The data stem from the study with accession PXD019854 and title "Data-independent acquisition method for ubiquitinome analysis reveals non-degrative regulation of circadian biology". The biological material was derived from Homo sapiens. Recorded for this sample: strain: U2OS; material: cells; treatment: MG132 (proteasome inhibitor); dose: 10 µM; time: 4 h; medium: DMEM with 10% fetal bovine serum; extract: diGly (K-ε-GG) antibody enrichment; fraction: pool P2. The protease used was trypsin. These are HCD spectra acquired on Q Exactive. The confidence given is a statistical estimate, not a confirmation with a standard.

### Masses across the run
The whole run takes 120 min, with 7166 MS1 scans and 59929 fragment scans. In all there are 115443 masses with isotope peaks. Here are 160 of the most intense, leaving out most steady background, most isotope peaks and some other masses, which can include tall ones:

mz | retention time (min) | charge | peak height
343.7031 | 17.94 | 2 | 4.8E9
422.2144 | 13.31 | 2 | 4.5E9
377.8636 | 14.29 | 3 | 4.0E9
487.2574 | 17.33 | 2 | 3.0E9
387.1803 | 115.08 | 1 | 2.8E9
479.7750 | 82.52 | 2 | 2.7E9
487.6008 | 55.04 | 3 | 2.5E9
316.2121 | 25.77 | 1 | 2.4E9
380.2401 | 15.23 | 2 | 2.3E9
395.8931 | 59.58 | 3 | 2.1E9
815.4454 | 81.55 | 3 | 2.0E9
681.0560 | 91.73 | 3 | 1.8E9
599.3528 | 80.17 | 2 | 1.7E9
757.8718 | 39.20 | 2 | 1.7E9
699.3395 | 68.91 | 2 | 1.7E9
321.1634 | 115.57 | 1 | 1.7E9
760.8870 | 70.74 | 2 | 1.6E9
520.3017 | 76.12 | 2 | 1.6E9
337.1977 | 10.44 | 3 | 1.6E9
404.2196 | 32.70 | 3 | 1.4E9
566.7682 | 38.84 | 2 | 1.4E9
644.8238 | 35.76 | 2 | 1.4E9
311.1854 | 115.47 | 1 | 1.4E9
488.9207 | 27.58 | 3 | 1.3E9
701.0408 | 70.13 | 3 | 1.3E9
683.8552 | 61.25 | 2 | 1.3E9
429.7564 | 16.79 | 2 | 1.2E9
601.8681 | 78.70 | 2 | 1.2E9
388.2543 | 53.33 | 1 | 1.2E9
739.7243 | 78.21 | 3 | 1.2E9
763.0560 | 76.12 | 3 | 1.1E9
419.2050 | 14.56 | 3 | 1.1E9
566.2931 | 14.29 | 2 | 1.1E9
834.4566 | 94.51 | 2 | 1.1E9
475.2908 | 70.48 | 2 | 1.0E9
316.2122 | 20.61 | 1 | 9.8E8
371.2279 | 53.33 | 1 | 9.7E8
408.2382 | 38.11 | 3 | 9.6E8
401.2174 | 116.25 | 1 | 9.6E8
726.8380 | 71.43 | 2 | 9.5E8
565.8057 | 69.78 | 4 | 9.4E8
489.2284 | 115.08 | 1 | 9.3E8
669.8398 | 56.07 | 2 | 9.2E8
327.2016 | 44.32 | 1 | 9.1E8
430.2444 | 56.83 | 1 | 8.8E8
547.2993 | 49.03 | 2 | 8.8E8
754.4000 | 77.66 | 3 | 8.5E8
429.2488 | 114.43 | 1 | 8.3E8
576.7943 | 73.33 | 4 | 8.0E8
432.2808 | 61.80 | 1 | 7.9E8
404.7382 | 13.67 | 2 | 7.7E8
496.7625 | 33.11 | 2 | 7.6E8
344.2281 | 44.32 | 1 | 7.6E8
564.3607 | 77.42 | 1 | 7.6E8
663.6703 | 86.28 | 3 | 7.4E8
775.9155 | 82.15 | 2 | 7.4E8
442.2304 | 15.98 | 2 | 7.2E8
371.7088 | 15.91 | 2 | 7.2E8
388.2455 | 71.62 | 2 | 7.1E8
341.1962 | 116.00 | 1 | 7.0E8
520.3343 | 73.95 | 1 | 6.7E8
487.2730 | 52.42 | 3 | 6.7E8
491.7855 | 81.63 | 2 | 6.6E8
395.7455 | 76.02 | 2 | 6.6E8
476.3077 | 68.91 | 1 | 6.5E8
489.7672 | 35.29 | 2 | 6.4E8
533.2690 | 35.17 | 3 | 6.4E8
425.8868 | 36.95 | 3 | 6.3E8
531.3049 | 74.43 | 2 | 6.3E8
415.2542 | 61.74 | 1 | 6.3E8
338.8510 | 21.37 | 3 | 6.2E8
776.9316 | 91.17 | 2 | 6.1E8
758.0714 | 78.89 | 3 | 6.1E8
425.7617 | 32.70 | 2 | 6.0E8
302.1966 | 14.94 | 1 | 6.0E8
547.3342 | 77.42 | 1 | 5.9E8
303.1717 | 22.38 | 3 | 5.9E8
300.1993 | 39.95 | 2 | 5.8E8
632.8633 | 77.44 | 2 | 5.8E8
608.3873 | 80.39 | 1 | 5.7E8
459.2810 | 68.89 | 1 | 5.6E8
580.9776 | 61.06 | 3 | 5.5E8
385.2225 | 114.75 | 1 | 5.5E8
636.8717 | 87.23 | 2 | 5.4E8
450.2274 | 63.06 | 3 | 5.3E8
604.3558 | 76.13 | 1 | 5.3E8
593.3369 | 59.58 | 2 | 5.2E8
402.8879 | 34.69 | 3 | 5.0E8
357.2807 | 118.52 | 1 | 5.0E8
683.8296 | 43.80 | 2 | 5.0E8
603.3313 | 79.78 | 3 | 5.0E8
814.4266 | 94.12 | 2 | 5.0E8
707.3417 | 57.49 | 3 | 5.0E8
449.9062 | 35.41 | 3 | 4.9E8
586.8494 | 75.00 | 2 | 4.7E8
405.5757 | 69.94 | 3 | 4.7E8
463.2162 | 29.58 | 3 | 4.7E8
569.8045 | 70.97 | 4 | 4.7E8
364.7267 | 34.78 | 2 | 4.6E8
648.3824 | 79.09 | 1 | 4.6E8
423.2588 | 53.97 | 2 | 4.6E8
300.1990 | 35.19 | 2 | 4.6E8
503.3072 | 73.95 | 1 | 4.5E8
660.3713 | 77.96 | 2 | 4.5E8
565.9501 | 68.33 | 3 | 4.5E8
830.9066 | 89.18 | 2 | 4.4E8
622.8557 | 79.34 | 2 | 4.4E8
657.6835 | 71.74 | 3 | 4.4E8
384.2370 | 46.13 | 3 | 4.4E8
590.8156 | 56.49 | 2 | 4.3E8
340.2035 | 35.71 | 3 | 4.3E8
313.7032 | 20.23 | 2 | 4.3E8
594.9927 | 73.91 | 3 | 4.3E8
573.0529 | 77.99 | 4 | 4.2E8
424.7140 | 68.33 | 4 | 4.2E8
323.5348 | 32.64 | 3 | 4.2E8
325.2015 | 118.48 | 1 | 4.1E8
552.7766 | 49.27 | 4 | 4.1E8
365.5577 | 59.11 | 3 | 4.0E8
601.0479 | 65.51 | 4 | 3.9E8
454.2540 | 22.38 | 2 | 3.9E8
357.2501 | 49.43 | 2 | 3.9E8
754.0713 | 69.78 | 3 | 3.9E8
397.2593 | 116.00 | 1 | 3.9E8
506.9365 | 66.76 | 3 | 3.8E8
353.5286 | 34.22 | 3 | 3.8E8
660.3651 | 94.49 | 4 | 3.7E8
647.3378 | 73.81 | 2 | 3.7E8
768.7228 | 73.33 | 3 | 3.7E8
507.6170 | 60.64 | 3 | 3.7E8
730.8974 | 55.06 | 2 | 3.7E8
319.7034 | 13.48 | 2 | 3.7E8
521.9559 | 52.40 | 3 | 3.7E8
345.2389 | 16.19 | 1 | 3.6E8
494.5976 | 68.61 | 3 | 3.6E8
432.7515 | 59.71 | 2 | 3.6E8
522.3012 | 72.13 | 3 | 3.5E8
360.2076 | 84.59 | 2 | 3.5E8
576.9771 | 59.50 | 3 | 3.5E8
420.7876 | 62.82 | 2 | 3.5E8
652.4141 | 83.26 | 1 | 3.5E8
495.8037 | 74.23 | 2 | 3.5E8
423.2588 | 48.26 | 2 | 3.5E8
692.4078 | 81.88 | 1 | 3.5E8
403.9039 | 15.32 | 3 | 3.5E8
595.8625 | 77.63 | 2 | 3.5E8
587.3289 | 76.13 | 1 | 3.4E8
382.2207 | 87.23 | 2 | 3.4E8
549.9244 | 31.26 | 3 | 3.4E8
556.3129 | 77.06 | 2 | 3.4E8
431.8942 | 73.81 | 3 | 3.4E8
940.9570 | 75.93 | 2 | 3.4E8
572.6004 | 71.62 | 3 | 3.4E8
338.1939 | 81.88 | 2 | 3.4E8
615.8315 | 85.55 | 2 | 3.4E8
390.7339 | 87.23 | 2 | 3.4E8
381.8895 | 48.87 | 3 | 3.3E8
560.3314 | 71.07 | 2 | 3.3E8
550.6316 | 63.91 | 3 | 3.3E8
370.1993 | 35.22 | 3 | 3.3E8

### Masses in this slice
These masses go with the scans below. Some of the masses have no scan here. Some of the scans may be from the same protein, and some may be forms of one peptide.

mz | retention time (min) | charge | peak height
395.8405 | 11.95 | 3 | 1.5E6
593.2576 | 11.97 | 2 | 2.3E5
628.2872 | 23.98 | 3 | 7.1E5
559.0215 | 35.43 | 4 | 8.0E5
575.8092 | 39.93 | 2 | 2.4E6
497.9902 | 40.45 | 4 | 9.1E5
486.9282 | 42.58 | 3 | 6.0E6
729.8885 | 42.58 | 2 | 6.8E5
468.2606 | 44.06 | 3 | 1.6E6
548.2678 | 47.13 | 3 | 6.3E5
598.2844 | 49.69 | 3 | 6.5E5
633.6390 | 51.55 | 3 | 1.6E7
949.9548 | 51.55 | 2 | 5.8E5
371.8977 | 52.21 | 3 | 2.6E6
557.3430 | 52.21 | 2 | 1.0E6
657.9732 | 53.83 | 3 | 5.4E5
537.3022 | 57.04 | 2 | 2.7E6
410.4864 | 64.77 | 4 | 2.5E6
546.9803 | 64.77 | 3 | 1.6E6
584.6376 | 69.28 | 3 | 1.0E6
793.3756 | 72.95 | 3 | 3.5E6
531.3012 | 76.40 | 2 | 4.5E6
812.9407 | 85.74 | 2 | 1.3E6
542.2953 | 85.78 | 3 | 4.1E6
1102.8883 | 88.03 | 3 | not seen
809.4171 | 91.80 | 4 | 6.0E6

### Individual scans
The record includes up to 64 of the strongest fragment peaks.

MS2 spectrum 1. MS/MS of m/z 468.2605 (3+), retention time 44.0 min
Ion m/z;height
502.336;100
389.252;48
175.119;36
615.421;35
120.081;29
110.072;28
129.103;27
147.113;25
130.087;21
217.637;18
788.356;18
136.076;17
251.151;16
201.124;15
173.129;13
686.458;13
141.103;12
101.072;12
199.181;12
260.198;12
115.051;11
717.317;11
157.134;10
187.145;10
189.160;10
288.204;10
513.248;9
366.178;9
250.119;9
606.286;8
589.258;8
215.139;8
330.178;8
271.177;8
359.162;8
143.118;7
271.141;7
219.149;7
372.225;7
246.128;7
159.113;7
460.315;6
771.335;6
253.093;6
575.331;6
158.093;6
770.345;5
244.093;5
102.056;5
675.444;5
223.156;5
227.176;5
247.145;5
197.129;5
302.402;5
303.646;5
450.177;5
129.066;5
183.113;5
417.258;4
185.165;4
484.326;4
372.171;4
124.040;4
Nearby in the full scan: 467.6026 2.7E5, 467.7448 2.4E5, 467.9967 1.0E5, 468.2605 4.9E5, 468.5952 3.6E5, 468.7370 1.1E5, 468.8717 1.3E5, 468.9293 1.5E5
Call: SK[+114.0429]GSDQAIITLR (high)
Marked peaks: 101.072 [immonium Q], 158.093 [y(1)-NH3], 175.119 [y(1)], 187.145 [int IT-CO], 197.129 [int IT-H2O], 199.181 [int II-CO], 215.139 [int IT], 227.176 [int II], 244.093 [int DQ], 271.177 [y(2)-NH3], 288.204 [y(2)], 330.178 [b(2)], 359.162 [b(6)^2], 372.225 [y(3)-NH3], 389.252 [y(3)], 484.326 [y(4)-H2O], 502.336 [y(4)], 589.258 [b(5)], 615.421 [y(5)], 686.458 [y(6)], 717.317 [b(6)], 770.345 [b(7)-H2O], 771.335 [b(7)-NH3], 788.356 [b(7)]

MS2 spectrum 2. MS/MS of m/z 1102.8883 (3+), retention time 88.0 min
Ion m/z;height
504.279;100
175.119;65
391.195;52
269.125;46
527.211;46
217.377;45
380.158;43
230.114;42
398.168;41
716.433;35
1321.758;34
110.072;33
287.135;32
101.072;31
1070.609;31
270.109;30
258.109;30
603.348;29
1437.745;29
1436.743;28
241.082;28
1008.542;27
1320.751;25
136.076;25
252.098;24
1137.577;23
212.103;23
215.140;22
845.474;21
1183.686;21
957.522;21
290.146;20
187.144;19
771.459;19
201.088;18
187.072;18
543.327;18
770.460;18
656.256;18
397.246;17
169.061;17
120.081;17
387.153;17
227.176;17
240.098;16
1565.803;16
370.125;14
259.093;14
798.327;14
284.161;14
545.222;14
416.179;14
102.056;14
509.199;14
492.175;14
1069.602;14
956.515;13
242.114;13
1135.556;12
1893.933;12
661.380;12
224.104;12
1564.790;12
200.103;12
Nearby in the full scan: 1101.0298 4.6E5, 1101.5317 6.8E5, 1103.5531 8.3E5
Call: EGTQEEAASTLLLAEAQQGK[+114.0429]EYELVLTDR (high)
Marked peaks: 101.072 [immonium Q], 102.056 [a(1)], 136.076 [immonium Y], 169.061 [b(2)-H2O], 175.119 [y(1)], 187.072 [b(2)], 187.144 [int TL-CO], 200.103 [int AQ], 201.088 [int EA], 212.103 [int TQ-H2O], 215.140 [int TL], 227.176 [int LL], 230.114 [int TQ], 240.098 [int QE-H2O], 241.082 [int EE-H2O], 258.109 [int QE], 259.093 [int EE], 269.125 [int GTQ-H2O], 270.109 [b(3)-H2O], 287.135 [int GTQ], 290.146 [y(2)], 387.153 [int QEE], 391.195 [y(3)], 398.168 [b(4)-H2O], 416.179 [b(4)], 504.279 [y(4)], 527.211 [b(5)-H2O], 545.222 [b(5)], 603.348 [y(5)], 656.256 [b(6)-H2O], 716.433 [y(6)], 798.327 [b(8)-H2O], 845.474 [y(7)], 1008.542 [y(8)], 1137.577 [y(9)], 1436.743 [y(11)], 1437.745 [y(11) isotope], 1564.790 [y(12)], 1565.803 [y(12) isotope]

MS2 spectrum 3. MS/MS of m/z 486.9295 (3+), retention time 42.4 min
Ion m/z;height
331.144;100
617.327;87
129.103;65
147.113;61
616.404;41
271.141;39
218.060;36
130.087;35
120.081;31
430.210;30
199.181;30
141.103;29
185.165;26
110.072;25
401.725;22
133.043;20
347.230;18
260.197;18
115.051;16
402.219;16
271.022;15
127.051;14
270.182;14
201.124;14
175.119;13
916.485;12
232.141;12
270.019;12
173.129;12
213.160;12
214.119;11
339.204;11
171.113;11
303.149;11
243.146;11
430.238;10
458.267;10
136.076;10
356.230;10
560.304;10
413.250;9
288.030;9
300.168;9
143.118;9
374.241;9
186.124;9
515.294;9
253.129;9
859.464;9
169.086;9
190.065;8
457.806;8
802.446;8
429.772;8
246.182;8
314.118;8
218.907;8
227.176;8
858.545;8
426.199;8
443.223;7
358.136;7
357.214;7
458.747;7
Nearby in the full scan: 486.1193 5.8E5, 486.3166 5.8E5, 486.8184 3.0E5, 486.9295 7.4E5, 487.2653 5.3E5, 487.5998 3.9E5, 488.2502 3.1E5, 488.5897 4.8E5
Call: C[+57.0215]GLVIGK[+114.0429]GGENIK (high)
Marked peaks: 115.051 [int GG], 129.103 [y(1)-H2O], 130.087 [y(1)-NH3], 133.043 [a(1)], 143.118 [int GL-CO], 147.113 [y(1)], 171.113 [int GL], 185.165 [int LV-CO], 190.065 [a(2)], 213.160 [int LV], 218.060 [b(2)], 260.197 [y(2)], 270.182 [int GLV], 300.168 [int GK[+114.0429]], 303.149 [a(3)], 331.144 [b(3)], 356.230 [y(3)-H2O], 357.214 [y(3)-NH3], 358.136 [int GGEN], 374.241 [y(3)], 402.219 [a(4)], 413.250 [int IGK[+114.0429]], 430.210 [b(4)], 430.238 [y(7)^2], 458.747 [y(8)^2], 515.294 [y(9)^2], 560.304 [y(5)], 617.327 [y(6)], 859.464 [y(7)], 916.485 [y(8)]

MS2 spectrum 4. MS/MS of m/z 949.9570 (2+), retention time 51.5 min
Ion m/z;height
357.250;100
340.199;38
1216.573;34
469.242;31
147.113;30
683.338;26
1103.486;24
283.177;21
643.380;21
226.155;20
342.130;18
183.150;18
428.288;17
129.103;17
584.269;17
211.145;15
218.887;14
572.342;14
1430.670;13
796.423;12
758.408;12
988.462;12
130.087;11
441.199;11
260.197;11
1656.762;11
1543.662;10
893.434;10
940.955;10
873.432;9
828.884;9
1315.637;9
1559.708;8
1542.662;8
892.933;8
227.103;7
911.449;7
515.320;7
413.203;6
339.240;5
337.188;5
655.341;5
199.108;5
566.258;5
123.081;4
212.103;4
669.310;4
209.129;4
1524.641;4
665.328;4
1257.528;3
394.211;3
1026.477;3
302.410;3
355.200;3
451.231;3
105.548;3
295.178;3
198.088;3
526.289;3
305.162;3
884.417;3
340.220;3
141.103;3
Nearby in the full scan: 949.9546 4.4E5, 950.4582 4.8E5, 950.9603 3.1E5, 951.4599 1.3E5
Call: K[+114.0429]PEDVLDDDDAGSAPLK (high)
Marked peaks: 129.103 [y(1)-H2O], 130.087 [y(1)-NH3], 147.113 [y(1)], 183.150 [int PL-CO], 199.108 [int PE-CO], 211.145 [int PL], 227.103 [int PE], 260.197 [y(2)], 339.240 [y(3)-H2O], 340.199 [b(2)], 340.220 [y(3)-NH3], 342.130 [int PED], 357.250 [y(3)], 428.288 [y(4)], 441.199 [int PEDV], 451.231 [b(3)-H2O], 469.242 [b(3)], 515.320 [y(5)], 566.258 [b(4)-H2O], 572.342 [y(6)], 584.269 [b(4)], 643.380 [y(7)], 655.341 [a(5)], 665.328 [b(5)-H2O], 669.310 [int PEDVLD], 683.338 [b(5)], 758.408 [y(8)], 796.423 [b(6)], 828.884 [y(16)^2], 873.432 [y(9)], 893.434 [b(7)-H2O], 911.449 [b(7)], 940.955 [prec-H2O^2], 988.462 [y(10)], 1026.477 [b(8)], 1103.486 [y(11)], 1216.573 [y(12)], 1315.637 [y(13)], 1430.670 [y(14)], 1524.641 [b(14)-H2O], 1542.662 [b(14)], 1543.662 [b(14) isotope], 1559.708 [y(15)], 1656.762 [y(16)]

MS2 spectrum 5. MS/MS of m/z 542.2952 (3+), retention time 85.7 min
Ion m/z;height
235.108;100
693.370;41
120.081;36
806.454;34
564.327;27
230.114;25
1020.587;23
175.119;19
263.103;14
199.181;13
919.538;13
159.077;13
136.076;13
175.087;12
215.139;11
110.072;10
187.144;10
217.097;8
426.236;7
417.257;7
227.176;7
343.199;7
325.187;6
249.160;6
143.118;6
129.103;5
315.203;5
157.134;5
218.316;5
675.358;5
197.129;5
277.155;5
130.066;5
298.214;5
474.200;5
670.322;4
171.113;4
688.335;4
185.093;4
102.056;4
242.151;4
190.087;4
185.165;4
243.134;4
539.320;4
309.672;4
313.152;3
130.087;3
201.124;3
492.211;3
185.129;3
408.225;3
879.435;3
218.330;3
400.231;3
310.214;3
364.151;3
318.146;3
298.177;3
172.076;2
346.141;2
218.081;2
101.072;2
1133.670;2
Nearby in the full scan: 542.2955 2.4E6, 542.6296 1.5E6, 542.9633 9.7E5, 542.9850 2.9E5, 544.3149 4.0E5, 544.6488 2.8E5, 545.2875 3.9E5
Call: DFTGAITLLEFK[+114.0429]R (high)
Marked peaks: 102.056 [immonium E], 120.081 [immonium F], 157.134 [int AI-CO], 159.077 [int TG], 175.119 [y(1)], 185.129 [int AI], 187.144 [int IT-CO], 197.129 [int IT-H2O], 199.181 [int LL-CO], 215.139 [int IT], 227.176 [int LL], 230.114 [int TGA], 235.108 [a(2)], 242.151 [int GAI], 243.134 [int LE], 263.103 [b(2)], 343.199 [int TGAI], 346.141 [b(3)-H2O], 364.151 [b(3)], 400.231 [y(2)-NH3], 417.257 [y(2)], 474.200 [b(5)-H2O], 492.211 [b(5)], 564.327 [y(3)], 675.358 [y(4)-H2O], 688.335 [b(7)-H2O], 693.370 [y(4)], 806.454 [y(5)], 919.538 [y(6)], 1020.587 [y(7)], 1133.670 [y(8)]

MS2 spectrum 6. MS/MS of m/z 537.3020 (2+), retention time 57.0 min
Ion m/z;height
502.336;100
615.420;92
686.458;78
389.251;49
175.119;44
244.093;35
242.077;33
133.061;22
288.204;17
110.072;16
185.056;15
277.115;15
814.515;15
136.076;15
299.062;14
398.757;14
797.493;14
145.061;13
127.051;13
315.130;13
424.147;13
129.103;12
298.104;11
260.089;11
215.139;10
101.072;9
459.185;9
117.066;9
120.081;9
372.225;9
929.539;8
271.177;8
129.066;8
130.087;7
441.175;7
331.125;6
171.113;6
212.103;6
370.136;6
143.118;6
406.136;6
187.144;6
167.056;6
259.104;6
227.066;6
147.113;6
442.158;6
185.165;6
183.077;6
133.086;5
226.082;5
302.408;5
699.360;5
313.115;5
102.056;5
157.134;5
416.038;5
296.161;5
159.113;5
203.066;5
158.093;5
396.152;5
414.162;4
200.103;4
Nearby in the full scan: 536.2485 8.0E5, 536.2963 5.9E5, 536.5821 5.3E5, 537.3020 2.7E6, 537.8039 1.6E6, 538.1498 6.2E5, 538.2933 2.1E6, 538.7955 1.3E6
Relative to scan 1, the neutral mass is about 329.17 Da lighter. Recurring here: that scan's y(1), y(2), y(3), y(4), y(5) and y(6). Moved by the same mass: that scan's b(5) to 260.089 (b(3) here), b(7) to 459.185 (b(5) here).
Call: GSDQAIITLR (high)
Marked peaks: 101.072 [immonium Q], 117.066 [a(2)], 127.051 [b(2)-H2O], 145.061 [b(2)], 158.093 [y(1)-NH3], 175.119 [y(1)], 185.056 [int SD-H2O], 187.144 [int IT-CO], 200.103 [int QA], 203.066 [int SD], 215.139 [int IT], 242.077 [b(3)-H2O], 244.093 [int DQ], 260.089 [b(3)], 271.177 [y(2)-NH3], 288.204 [y(2)], 313.115 [int SDQ-H2O], 315.130 [int DQA], 331.125 [int SDQ], 370.136 [b(4)-H2O], 372.225 [y(3)-NH3], 389.251 [y(3)], 398.757 [y(7)-H2O^2], 441.175 [b(5)-H2O], 442.158 [b(5)-NH3], 459.185 [b(5)], 502.336 [y(4)], 615.420 [y(5)], 686.458 [y(6)], 797.493 [y(7)-NH3], 814.515 [y(7)], 929.539 [y(8)]

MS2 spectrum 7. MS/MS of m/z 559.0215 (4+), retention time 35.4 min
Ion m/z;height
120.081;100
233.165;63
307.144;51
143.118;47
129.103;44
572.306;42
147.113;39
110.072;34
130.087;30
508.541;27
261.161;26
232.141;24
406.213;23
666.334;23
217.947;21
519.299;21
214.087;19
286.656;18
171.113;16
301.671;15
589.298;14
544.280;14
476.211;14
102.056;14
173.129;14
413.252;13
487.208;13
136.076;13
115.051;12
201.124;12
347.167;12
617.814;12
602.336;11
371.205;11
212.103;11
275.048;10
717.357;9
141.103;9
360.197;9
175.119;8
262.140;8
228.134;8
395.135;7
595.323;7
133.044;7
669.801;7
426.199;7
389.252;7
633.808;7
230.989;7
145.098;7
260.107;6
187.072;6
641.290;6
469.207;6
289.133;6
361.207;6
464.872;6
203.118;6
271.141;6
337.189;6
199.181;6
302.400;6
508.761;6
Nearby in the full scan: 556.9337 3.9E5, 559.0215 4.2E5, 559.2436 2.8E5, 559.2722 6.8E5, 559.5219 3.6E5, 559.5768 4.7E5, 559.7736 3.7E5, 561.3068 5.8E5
Call: AVK[+114.0429]SSEHINEGETAM[+15.9949]LVC[+57.0215]K (fairly high)
Marked peaks: 102.056 [immonium E], 110.072 [immonium H], 129.103 [y(1)-H2O], 130.087 [y(1)-NH3], 133.044 [immonium C(cam)], 143.118 [a(2)], 147.113 [y(1)], 171.113 [b(2)], 289.133 [y(2)-H2O], 307.144 [y(2)], 360.197 [int M[+15.9949]LV], 406.213 [y(3)], 413.252 [b(3)], 519.299 [y(4)], 602.336 [y(5)-CH4SO], 633.808 [b(11)^2], 666.334 [y(5)]

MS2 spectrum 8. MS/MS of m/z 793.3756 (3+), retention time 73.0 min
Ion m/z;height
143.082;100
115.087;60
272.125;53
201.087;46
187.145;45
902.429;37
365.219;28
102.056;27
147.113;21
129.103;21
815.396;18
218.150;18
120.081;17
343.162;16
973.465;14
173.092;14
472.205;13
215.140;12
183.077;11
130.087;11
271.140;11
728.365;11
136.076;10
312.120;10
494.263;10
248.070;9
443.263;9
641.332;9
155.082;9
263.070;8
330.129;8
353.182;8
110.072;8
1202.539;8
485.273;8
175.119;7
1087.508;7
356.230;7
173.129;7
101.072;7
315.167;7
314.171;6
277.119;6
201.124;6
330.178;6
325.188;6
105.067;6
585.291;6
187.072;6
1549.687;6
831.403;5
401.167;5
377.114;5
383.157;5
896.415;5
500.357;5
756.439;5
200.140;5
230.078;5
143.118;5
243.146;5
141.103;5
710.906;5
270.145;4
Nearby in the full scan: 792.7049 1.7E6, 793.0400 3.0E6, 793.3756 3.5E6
Call: AAEAELK[+114.0429]SLM[+15.9949]DNASSSFEFAK with an M+2 precursor (high)
Marked peaks: 102.056 [immonium E], 115.087 [a(2)], 120.081 [immonium F], 129.103 [y(1)-H2O], 130.087 [y(1)-NH3], 143.082 [b(2)], 147.113 [y(1)], 173.092 [int AE-CO], 183.077 [int AE-H2O], 200.140 [y(2)-H2O], 201.087 [int AE], 201.124 [y(2)-NH3], 218.150 [y(2)], 230.078 [int DN], 263.070 [int M[+15.9949]D], 272.125 [b(3)], 277.119 [int FE], 312.120 [int EAE-H2O], 314.171 [int AEL], 315.167 [a(4)], 330.129 [int EAE], 330.178 [int K[+114.0429]S], 343.162 [b(4)], 356.230 [int LK[+114.0429]], 365.219 [y(3)], 377.114 [int M[+15.9949]DN], 401.167 [int AEAE], 443.263 [int LK[+114.0429]S], 472.205 [b(5)], 485.273 [int ELK[+114.0429]], 494.263 [y(4)], 585.291 [b(6)], 641.332 [y(5)], 728.365 [y(6)], 815.396 [y(7)], 896.415 [y(15)^2], 902.429 [y(8)], 973.465 [y(9)], 1087.508 [y(10)], 1202.539 [y(11)], 1549.687 [y(14)]

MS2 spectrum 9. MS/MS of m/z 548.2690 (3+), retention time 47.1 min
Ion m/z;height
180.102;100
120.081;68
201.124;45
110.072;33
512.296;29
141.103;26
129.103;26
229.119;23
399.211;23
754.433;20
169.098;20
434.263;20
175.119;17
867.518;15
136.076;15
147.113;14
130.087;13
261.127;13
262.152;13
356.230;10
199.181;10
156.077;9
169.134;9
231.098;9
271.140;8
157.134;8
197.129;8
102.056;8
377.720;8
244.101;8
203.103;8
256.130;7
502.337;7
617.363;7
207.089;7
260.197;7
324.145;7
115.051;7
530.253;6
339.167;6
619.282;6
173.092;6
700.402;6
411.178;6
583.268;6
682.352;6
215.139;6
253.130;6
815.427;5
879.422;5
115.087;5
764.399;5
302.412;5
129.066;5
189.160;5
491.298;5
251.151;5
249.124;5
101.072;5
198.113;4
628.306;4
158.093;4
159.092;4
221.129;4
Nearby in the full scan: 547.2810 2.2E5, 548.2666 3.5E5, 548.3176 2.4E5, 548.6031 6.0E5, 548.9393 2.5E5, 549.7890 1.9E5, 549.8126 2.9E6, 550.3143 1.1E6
Call: IM[+15.9949]PASTFDM[+15.9949]DK[+114.0429]LK (high)
Marked peaks: 120.081 [immonium F], 129.103 [y(1)-H2O], 130.087 [y(1)-NH3], 147.113 [y(1)], 197.129 [b(2)-CH4SO], 260.197 [y(2)], 261.127 [b(2)], 502.337 [y(3)], 617.363 [y(4)], 700.402 [y(5)-CH4SO], 764.399 [y(5)], 815.427 [y(6)-CH4SO], 879.422 [y(6)]

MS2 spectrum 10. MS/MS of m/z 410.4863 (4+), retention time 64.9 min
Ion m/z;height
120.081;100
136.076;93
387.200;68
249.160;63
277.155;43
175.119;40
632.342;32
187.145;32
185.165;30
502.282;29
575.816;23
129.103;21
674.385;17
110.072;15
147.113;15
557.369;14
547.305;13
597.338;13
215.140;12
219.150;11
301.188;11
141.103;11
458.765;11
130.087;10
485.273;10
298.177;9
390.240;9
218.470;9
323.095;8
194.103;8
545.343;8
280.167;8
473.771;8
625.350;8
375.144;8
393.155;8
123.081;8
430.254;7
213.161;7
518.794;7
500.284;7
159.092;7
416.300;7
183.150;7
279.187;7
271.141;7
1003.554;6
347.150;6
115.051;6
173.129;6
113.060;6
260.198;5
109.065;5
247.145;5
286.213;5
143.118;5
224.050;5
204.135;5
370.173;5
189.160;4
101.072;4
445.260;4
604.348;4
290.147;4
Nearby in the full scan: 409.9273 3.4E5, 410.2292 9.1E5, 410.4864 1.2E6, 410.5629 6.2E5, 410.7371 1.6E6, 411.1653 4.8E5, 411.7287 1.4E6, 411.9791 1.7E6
Call: LYLVFSK[+114.0429]EELRK (high)
Marked peaks: 120.081 [immonium F], 129.103 [y(1)-H2O], 130.087 [y(1)-NH3], 136.076 [immonium Y], 147.113 [y(1)], 185.165 [int LV-CO], 213.161 [int LV], 219.150 [int VF-CO], 247.145 [int VF], 249.160 [a(2)], 277.155 [b(2)], 390.240 [b(3)], 416.300 [y(3)], 458.765 [y(6)^2], 502.282 [y(7)^2], 545.343 [y(4)], 575.816 [y(8)^2], 625.350 [y(9)^2], 674.385 [y(5)], 1003.554 [y(7)]

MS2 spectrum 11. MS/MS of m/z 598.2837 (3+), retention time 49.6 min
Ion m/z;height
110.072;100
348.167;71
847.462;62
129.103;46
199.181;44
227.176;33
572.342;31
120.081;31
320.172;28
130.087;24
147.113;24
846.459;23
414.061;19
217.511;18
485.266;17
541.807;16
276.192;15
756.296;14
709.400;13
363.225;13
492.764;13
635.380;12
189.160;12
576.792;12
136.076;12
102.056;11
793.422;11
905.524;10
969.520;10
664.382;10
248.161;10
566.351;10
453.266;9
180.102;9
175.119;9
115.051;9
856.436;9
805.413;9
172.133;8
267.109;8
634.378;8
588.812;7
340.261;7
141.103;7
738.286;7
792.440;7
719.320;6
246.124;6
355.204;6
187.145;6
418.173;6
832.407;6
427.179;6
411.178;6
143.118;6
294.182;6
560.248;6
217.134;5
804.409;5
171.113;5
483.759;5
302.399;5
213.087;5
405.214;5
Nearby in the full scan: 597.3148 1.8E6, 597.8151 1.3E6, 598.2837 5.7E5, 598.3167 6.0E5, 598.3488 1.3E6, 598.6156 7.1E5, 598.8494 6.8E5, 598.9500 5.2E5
Call: SWHEESPFEK[+114.0429]QFK (high)
Marked peaks: 102.056 [immonium E], 110.072 [immonium H], 120.081 [immonium F], 129.103 [y(1)-H2O], 130.087 [y(1)-NH3], 147.113 [y(1)], 246.124 [a(2)], 294.182 [y(2)], 405.214 [y(3)-NH3], 411.178 [b(3)], 418.173 [b(7)-H2O^2], 427.179 [b(7)^2], 664.382 [y(4)], 738.286 [b(6)-H2O], 756.296 [b(6)], 793.422 [y(5)]
Another precursor seems to contribute: LLLM[+15.9949]HPNLTK [z=2] - 227.176 [b(2)], 248.161 [y(2)], 340.261 [b(3)], 572.342 [y(5)], 709.400 [y(6)], 856.436 [y(7)], 969.520 [y(8)]

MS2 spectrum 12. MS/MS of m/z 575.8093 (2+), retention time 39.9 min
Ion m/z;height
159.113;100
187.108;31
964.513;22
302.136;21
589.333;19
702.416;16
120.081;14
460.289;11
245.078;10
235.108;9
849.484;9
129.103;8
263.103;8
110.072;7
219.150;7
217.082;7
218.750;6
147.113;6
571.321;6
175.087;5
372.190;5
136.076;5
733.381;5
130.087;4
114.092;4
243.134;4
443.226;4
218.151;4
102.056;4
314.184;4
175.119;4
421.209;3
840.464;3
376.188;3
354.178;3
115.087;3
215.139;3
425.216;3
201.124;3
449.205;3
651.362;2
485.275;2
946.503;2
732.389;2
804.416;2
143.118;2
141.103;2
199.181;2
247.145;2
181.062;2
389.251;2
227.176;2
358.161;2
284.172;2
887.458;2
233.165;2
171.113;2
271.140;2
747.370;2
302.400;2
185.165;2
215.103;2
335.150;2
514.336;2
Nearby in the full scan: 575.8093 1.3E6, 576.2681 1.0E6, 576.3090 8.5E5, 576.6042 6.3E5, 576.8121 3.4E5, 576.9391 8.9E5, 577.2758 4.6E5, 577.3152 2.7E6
Call: SVDFIEK[+114.0429]AK (high)
Marked peaks: 102.056 [immonium E], 120.081 [immonium F], 129.103 [y(1)-H2O], 130.087 [y(1)-NH3], 147.113 [y(1)], 159.113 [a(2)], 187.108 [b(2)], 201.124 [y(2)-NH3], 215.103 [int VD], 215.139 [int IE-CO], 218.151 [y(2)], 235.108 [int DF-CO], 243.134 [int IE], 263.103 [int DF], 302.136 [b(3)], 314.184 [int K[+114.0429]A], 354.178 [int EK[+114.0429]-H2O], 372.190 [int EK[+114.0429]], 376.188 [int DFI], 421.209 [a(4)], 425.216 [int EK[+114.0429]A-H2O], 443.226 [int EK[+114.0429]A], 449.205 [b(4)], 460.289 [y(3)], 485.275 [int IEK[+114.0429]], 571.321 [y(4)-H2O], 589.333 [y(4)], 702.416 [y(5)], 849.484 [y(6)], 946.503 [y(7)-H2O], 964.513 [y(7)]

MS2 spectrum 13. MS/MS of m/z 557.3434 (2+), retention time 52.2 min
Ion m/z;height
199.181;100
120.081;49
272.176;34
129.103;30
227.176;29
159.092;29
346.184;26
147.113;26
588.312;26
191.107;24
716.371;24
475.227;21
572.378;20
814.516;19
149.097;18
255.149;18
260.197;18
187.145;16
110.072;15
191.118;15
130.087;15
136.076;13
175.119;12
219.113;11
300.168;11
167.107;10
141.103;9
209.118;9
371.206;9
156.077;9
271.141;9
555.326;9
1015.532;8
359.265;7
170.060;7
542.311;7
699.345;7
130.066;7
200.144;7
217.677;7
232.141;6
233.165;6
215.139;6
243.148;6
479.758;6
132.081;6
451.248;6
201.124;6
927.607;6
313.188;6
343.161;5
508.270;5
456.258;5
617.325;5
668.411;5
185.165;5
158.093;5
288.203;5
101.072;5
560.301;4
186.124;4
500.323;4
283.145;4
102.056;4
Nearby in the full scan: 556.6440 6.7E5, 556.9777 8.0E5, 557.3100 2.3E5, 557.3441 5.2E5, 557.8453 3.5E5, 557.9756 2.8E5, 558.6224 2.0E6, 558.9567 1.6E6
Call: WLK[+114.0429]GGVVLK (high)
Marked peaks: 129.103 [y(1)-H2O], 130.087 [y(1)-NH3], 147.113 [y(1)], 159.092 [immonium W], 260.197 [y(2)], 272.176 [a(2)], 300.168 [b(2)], 313.188 [int GGVV], 359.265 [y(3)], 456.258 [int K[+114.0429]GGV], 542.311 [b(3)], 572.378 [y(6)], 814.516 [y(7)], 927.607 [y(8)]

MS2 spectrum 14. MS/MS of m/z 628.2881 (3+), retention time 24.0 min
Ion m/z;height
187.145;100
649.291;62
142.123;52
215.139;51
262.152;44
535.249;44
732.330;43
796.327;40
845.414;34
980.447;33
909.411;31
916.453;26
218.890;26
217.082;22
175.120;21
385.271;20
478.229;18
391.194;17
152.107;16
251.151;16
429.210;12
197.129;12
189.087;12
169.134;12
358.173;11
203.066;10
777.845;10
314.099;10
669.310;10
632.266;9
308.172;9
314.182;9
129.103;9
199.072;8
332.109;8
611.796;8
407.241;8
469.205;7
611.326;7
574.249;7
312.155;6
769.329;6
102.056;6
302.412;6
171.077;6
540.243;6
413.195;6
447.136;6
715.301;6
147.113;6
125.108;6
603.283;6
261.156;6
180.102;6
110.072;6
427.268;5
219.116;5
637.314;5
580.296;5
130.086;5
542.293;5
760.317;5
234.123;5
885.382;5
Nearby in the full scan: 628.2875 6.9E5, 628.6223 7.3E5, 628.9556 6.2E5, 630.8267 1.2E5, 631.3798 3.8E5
Call: ITDSEDK[+114.0429]ALM[+15.9949]NGSESR (high)
Marked peaks: 102.056 [immonium E], 175.120 [y(1)], 187.145 [a(2)], 189.087 [int TD-CO], 197.129 [b(2)-H2O], 199.072 [int TD-H2O], 203.066 [int DS], 215.139 [b(2)], 217.082 [int TD], 262.152 [y(2)], 312.155 [b(3)-H2O], 314.099 [int DSE-H2O], 314.182 [int K[+114.0429]A], 332.109 [int DSE], 358.173 [int DK[+114.0429]], 391.194 [y(3)], 427.268 [int K[+114.0429]AL], 429.210 [int DK[+114.0429]A], 447.136 [int DSED], 478.229 [y(4)], 535.249 [y(5)], 542.293 [int DK[+114.0429]AL], 574.249 [int SEDK[+114.0429]], 603.283 [y(10)-NH3^2], 611.796 [y(10)^2], 632.266 [y(6)-NH3], 637.314 [y(11)-CH4SO^2], 649.291 [y(6)], 669.310 [y(11)^2], 732.330 [y(7)-CH4SO], 796.327 [y(7)], 845.414 [y(8)-CH4SO], 885.382 [y(15)^2], 909.411 [y(8)], 916.453 [y(9)-CH4SO], 980.447 [y(9)]

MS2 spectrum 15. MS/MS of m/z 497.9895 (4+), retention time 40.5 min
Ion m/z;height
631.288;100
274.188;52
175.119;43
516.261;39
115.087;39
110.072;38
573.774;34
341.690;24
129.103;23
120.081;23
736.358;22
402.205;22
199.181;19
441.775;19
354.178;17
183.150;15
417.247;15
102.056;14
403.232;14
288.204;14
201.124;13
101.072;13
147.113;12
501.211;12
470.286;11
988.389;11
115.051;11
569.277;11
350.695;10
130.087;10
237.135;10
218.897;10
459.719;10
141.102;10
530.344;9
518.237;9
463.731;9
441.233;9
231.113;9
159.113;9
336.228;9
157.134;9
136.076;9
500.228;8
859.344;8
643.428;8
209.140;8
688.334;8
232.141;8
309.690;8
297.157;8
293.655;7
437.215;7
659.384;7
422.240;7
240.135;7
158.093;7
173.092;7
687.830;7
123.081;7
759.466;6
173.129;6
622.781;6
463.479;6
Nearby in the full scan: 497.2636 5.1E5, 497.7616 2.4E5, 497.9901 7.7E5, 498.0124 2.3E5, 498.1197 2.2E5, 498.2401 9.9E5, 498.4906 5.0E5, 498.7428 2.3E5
Call: QK[+114.0429]M[+15.9949]PLDDLDREDEVR (high)
Marked peaks: 101.072 [a(1)], 102.056 [immonium E], 158.093 [y(1)-NH3], 175.119 [y(1)], 274.188 [y(2)], 354.178 [b(2)-NH3], 402.205 [y(6)^2], 403.232 [y(3)], 459.719 [y(7)^2], 500.228 [b(3)-H2O], 501.211 [b(3)-NH3], 516.261 [y(8)^2], 518.237 [b(3)], 573.774 [y(9)^2], 622.781 [y(10)-NH3^2], 631.288 [y(10)^2], 687.830 [y(11)^2], 688.334 [y(11)^2 isotope]

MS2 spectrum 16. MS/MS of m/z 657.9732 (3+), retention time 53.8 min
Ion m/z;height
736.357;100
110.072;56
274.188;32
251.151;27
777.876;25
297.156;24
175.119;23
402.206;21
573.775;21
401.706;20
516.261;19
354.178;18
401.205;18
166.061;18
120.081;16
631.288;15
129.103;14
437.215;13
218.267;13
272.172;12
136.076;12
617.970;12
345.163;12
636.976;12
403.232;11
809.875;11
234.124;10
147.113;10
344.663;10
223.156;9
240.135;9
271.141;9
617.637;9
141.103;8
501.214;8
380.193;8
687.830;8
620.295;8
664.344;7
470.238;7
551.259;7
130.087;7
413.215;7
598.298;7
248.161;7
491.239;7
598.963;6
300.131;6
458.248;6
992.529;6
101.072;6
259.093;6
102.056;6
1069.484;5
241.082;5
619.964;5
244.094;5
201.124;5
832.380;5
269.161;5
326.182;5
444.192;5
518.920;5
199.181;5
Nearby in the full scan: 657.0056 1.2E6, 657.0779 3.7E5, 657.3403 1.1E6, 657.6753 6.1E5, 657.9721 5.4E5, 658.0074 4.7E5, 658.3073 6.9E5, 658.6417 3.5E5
Relative to scan 15, this peptide measures about 17.03 Da lighter. The peaks in common include that scan's y(1), y(2), y(3), y(6)^2, y(8)^2, y(9)^2, y(10)^2 and y(11)^2. Moved by the same mass: that scan's b(3) to 501.214.
Call: [-17.0265]-QK[+114.0429]M[+15.9949]PLDDLDREDEVR (high)
Marked peaks: 101.072 [immonium Q], 102.056 [immonium E], 175.119 [y(1)], 274.188 [y(2)], 326.182 [a(2)], 354.178 [b(2)], 402.206 [y(6)^2], 403.232 [y(3)], 437.215 [b(3)-CH4SO], 491.239 [y(12)^3], 501.214 [b(3)], 516.261 [y(8)^2], 573.775 [y(9)^2], 631.288 [y(10)^2], 687.830 [y(11)^2], 736.357 [y(12)^2], 777.876 [y(13)-CH4SO^2], 809.875 [y(13)^2]

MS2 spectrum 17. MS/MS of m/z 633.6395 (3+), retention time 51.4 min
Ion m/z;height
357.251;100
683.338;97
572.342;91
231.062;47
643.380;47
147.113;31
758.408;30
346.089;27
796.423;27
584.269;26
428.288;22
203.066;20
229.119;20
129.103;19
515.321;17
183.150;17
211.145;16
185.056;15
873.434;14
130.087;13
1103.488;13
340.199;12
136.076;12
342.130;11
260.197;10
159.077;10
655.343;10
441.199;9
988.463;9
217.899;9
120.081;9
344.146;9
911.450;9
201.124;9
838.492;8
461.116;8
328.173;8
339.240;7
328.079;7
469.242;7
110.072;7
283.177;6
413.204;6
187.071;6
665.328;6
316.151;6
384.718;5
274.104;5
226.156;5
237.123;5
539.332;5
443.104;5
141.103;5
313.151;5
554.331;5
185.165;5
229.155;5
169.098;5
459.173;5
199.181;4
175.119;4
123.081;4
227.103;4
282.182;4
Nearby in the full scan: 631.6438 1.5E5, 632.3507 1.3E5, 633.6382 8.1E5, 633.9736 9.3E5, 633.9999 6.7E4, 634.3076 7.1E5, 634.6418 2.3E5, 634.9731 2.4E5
The same neutral mass as scan 4, in a different charge state and at about the same time. Shared peaks include that scan's y(4), y(5), y(6), y(7), y(8), y(9), y(10) and y(11).
Call: K[+114.0429]PEDVLDDDDAGSAPLK (high)
Marked peaks: 129.103 [y(1)-H2O], 130.087 [y(1)-NH3], 141.103 [int AP-CO], 147.113 [y(1)], 159.077 [int SA], 169.098 [int AP], 183.150 [int PL-CO], 187.071 [int DA], 201.124 [int LD-CO], 203.066 [int DD-CO], 211.145 [int PL], 227.103 [int PE], 229.119 [int LD], 231.062 [int DD], 260.197 [y(2)], 282.182 [int APL], 313.151 [int GSAP], 339.240 [y(3)-H2O], 340.199 [b(2)], 342.130 [int PED], 344.146 [int EDV], 346.089 [int DDD], 357.251 [y(3)], 428.288 [y(4)], 441.199 [int PEDV], 459.173 [int LDDD], 461.116 [int DDDD], 469.242 [b(3)], 515.321 [y(5)], 554.331 [y(6)-H2O], 572.342 [y(6)], 584.269 [b(4)], 643.380 [y(7)], 655.343 [a(5)], 665.328 [b(5)-H2O], 683.338 [b(5)], 758.408 [y(8)], 796.423 [b(6)], 873.434 [y(9)], 911.450 [b(7)], 988.463 [y(10)], 1103.488 [y(11)]

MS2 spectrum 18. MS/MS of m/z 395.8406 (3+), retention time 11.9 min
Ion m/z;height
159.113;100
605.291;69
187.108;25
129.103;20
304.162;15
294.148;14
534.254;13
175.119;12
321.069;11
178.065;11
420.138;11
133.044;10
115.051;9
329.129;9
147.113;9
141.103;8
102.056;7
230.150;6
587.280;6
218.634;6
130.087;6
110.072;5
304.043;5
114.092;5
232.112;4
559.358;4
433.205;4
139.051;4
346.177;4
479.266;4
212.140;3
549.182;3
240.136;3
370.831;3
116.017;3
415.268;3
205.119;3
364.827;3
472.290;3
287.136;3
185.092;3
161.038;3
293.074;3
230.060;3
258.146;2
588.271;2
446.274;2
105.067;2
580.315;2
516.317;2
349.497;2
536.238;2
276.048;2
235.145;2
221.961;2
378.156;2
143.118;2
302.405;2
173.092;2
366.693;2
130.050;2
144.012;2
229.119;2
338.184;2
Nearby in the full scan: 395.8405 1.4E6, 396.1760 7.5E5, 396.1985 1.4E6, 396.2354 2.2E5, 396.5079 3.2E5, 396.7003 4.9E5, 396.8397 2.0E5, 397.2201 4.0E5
Call: C[+57.0215]C[+57.0215]VETK[+114.0429]M[+15.9949]K (fairly high)
Marked peaks: 102.056 [immonium E], 129.103 [y(1)-H2O], 130.087 [y(1)-NH3], 133.044 [a(1)], 147.113 [y(1)], 230.150 [y(2)-CH4SO], 293.074 [a(2)], 294.148 [y(2)], 321.069 [b(2)], 420.138 [b(3)], 472.290 [y(3)-CH4SO], 549.182 [b(4)]

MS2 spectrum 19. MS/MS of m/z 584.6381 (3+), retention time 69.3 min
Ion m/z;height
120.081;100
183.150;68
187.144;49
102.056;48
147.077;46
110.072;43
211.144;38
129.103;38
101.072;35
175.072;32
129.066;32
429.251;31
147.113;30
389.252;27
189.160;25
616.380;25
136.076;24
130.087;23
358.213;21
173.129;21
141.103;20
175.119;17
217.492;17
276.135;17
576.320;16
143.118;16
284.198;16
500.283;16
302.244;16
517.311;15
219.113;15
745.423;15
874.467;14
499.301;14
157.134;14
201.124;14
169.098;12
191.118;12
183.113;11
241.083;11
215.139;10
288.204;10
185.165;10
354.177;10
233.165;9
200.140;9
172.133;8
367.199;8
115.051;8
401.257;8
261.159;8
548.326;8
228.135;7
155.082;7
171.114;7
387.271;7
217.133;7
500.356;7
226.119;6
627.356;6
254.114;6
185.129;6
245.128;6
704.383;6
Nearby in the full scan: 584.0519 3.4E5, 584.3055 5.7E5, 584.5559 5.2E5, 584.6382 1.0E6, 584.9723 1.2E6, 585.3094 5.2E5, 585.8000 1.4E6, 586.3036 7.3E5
Call: SSPIFAFQEEVQK[+114.0429]K (high)
Marked peaks: 101.072 [immonium Q], 102.056 [immonium E], 120.081 [immonium F], 129.103 [y(1)-H2O], 130.087 [y(1)-NH3], 147.077 [a(2)], 147.113 [y(1)], 175.072 [b(2)], 254.114 [b(3)-H2O], 358.213 [int PIF], 367.199 [b(4)-H2O], 389.252 [y(2)], 429.251 [int PIFA], 499.301 [y(3)-H2O], 500.283 [y(3)-NH3], 517.311 [y(3)], 576.320 [int PIFAF], 616.380 [y(4)], 704.383 [int PIFAFQ], 745.423 [y(5)], 874.467 [y(6)]

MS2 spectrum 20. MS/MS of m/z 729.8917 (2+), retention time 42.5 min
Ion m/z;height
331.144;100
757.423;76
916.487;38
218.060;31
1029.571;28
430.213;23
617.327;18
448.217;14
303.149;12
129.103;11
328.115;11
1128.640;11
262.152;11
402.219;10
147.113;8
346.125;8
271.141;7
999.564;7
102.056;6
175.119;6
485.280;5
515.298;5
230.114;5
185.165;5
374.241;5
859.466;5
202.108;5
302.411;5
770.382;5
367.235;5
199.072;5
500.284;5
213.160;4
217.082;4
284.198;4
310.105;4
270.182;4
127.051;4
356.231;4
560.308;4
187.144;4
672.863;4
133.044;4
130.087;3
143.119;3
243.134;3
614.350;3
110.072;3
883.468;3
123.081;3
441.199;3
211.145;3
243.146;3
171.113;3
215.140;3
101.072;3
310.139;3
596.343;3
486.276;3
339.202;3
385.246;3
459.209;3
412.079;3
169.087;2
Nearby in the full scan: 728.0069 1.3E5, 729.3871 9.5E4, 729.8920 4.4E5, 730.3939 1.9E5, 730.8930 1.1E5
Same neutral mass as scan 3, at another charge and at about the same time. The peaks in common include scan 3's b(3), b(4), y(1), y(3), y(5), y(6), y(7) and y(8).
Call: C[+57.0215]GLVIGK[+114.0429]GGENIK (high)
Marked peaks: 102.056 [immonium E], 129.103 [y(1)-H2O], 130.087 [y(1)-NH3], 133.044 [a(1)], 143.119 [int GL-CO], 147.113 [y(1)], 171.113 [int GL], 185.165 [int LV-CO], 213.160 [int LV], 218.060 [b(2)], 270.182 [int GLV], 303.149 [a(3)], 331.144 [b(3)], 356.231 [y(3)-H2O], 374.241 [y(3)], 402.219 [a(4)], 430.213 [b(4)], 560.308 [y(5)], 617.327 [y(6)], 859.466 [y(7)], 916.487 [y(8)], 1029.571 [y(9)], 1128.640 [y(10)]

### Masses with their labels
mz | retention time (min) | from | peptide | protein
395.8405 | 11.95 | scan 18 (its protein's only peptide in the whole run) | C[+57.0215]C[+57.0215]VETK[+114.0429]M[+15.9949]K | PINK1 (rests on one peptide)
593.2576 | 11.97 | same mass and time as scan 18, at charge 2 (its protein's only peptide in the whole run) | C[+57.0215]C[+57.0215]VETK[+114.0429]M[+15.9949]K | PINK1 (rests on one peptide)
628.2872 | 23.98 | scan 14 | ITDSEDK[+114.0429]ALM[+15.9949]NGSESR | BSG
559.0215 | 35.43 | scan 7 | AVK[+114.0429]SSEHINEGETAM[+15.9949]LVC[+57.0215]K | BSG
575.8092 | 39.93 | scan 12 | SVDFIEK[+114.0429]AK | DUSP16
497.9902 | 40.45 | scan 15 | QK[+114.0429]M[+15.9949]PLDDLDREDEVR | NUP107
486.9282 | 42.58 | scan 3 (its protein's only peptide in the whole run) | C[+57.0215]GLVIGK[+114.0429]GGENIK | FUBP3 (rests on one peptide)
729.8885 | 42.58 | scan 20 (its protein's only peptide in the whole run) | C[+57.0215]GLVIGK[+114.0429]GGENIK | FUBP3 (rests on one peptide)
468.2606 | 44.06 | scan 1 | SK[+114.0429]GSDQAIITLR | BSG
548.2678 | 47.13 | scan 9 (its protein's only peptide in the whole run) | IM[+15.9949]PASTFDM[+15.9949]DK[+114.0429]LK | CARNMT1 (rests on one peptide)
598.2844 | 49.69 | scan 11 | SWHEESPFEK[+114.0429]QFK | DUSP16
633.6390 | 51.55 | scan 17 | K[+114.0429]PEDVLDDDDAGSAPLK | BSG
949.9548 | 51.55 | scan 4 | K[+114.0429]PEDVLDDDDAGSAPLK | BSG
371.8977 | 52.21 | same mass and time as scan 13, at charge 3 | WLK[+114.0429]GGVVLK | BSG
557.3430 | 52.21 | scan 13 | WLK[+114.0429]GGVVLK | BSG
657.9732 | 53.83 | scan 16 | [-17.0265]-QK[+114.0429]M[+15.9949]PLDDLDREDEVR | NUP107
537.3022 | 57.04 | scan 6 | GSDQAIITLR | BSG
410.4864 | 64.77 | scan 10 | LYLVFSK[+114.0429]EELRK | NUP107
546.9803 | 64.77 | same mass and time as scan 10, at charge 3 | LYLVFSK[+114.0429]EELRK | NUP107
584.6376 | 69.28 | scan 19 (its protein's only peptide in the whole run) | SSPIFAFQEEVQK[+114.0429]K | SLC46A3 (rests on one peptide)
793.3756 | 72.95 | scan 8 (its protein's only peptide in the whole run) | AAEAELK[+114.0429]SLM[+15.9949]DNASSSFEFAK with an M+2 precursor | IFT56 (rests on one peptide)
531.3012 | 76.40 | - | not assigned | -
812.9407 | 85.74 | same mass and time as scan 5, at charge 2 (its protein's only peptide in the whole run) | DFTGAITLLEFK[+114.0429]R | IFT56 (rests on one peptide)
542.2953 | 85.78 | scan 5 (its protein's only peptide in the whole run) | DFTGAITLLEFK[+114.0429]R | IFT56 (rests on one peptide)
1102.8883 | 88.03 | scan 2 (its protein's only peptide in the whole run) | EGTQEEAASTLLLAEAQQGK[+114.0429]EYELVLTDR | GHDC (rests on one peptide)
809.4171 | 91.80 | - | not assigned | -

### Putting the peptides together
- Scans 1, 4, 6, 7, 13, 14 and 17: 6 peptides of Basigin (BSG, P35613). These scans cover residues 171-179, 225-243, 258-273, 306-317 and 350-366 of its 385 residues.
- Scans 5 and 8: 2 peptides of Intraflagellar transport protein 56 (IFT56, A0AVF1). These scans cover residues 38-50 and 237-257 of its 554 residues.
- Scans 10, 15 and 16: 2 peptides of Nuclear pore complex protein Nup107 (NUP107, P57740). These scans cover residues 331-345 and 888-899 of its 925 residues.
- Scans 11 and 12: 2 peptides of Dual specificity protein phosphatase 16 (DUSP16, Q9BY84). These scans cover residues 226-234 and 612-624 of its 665 residues.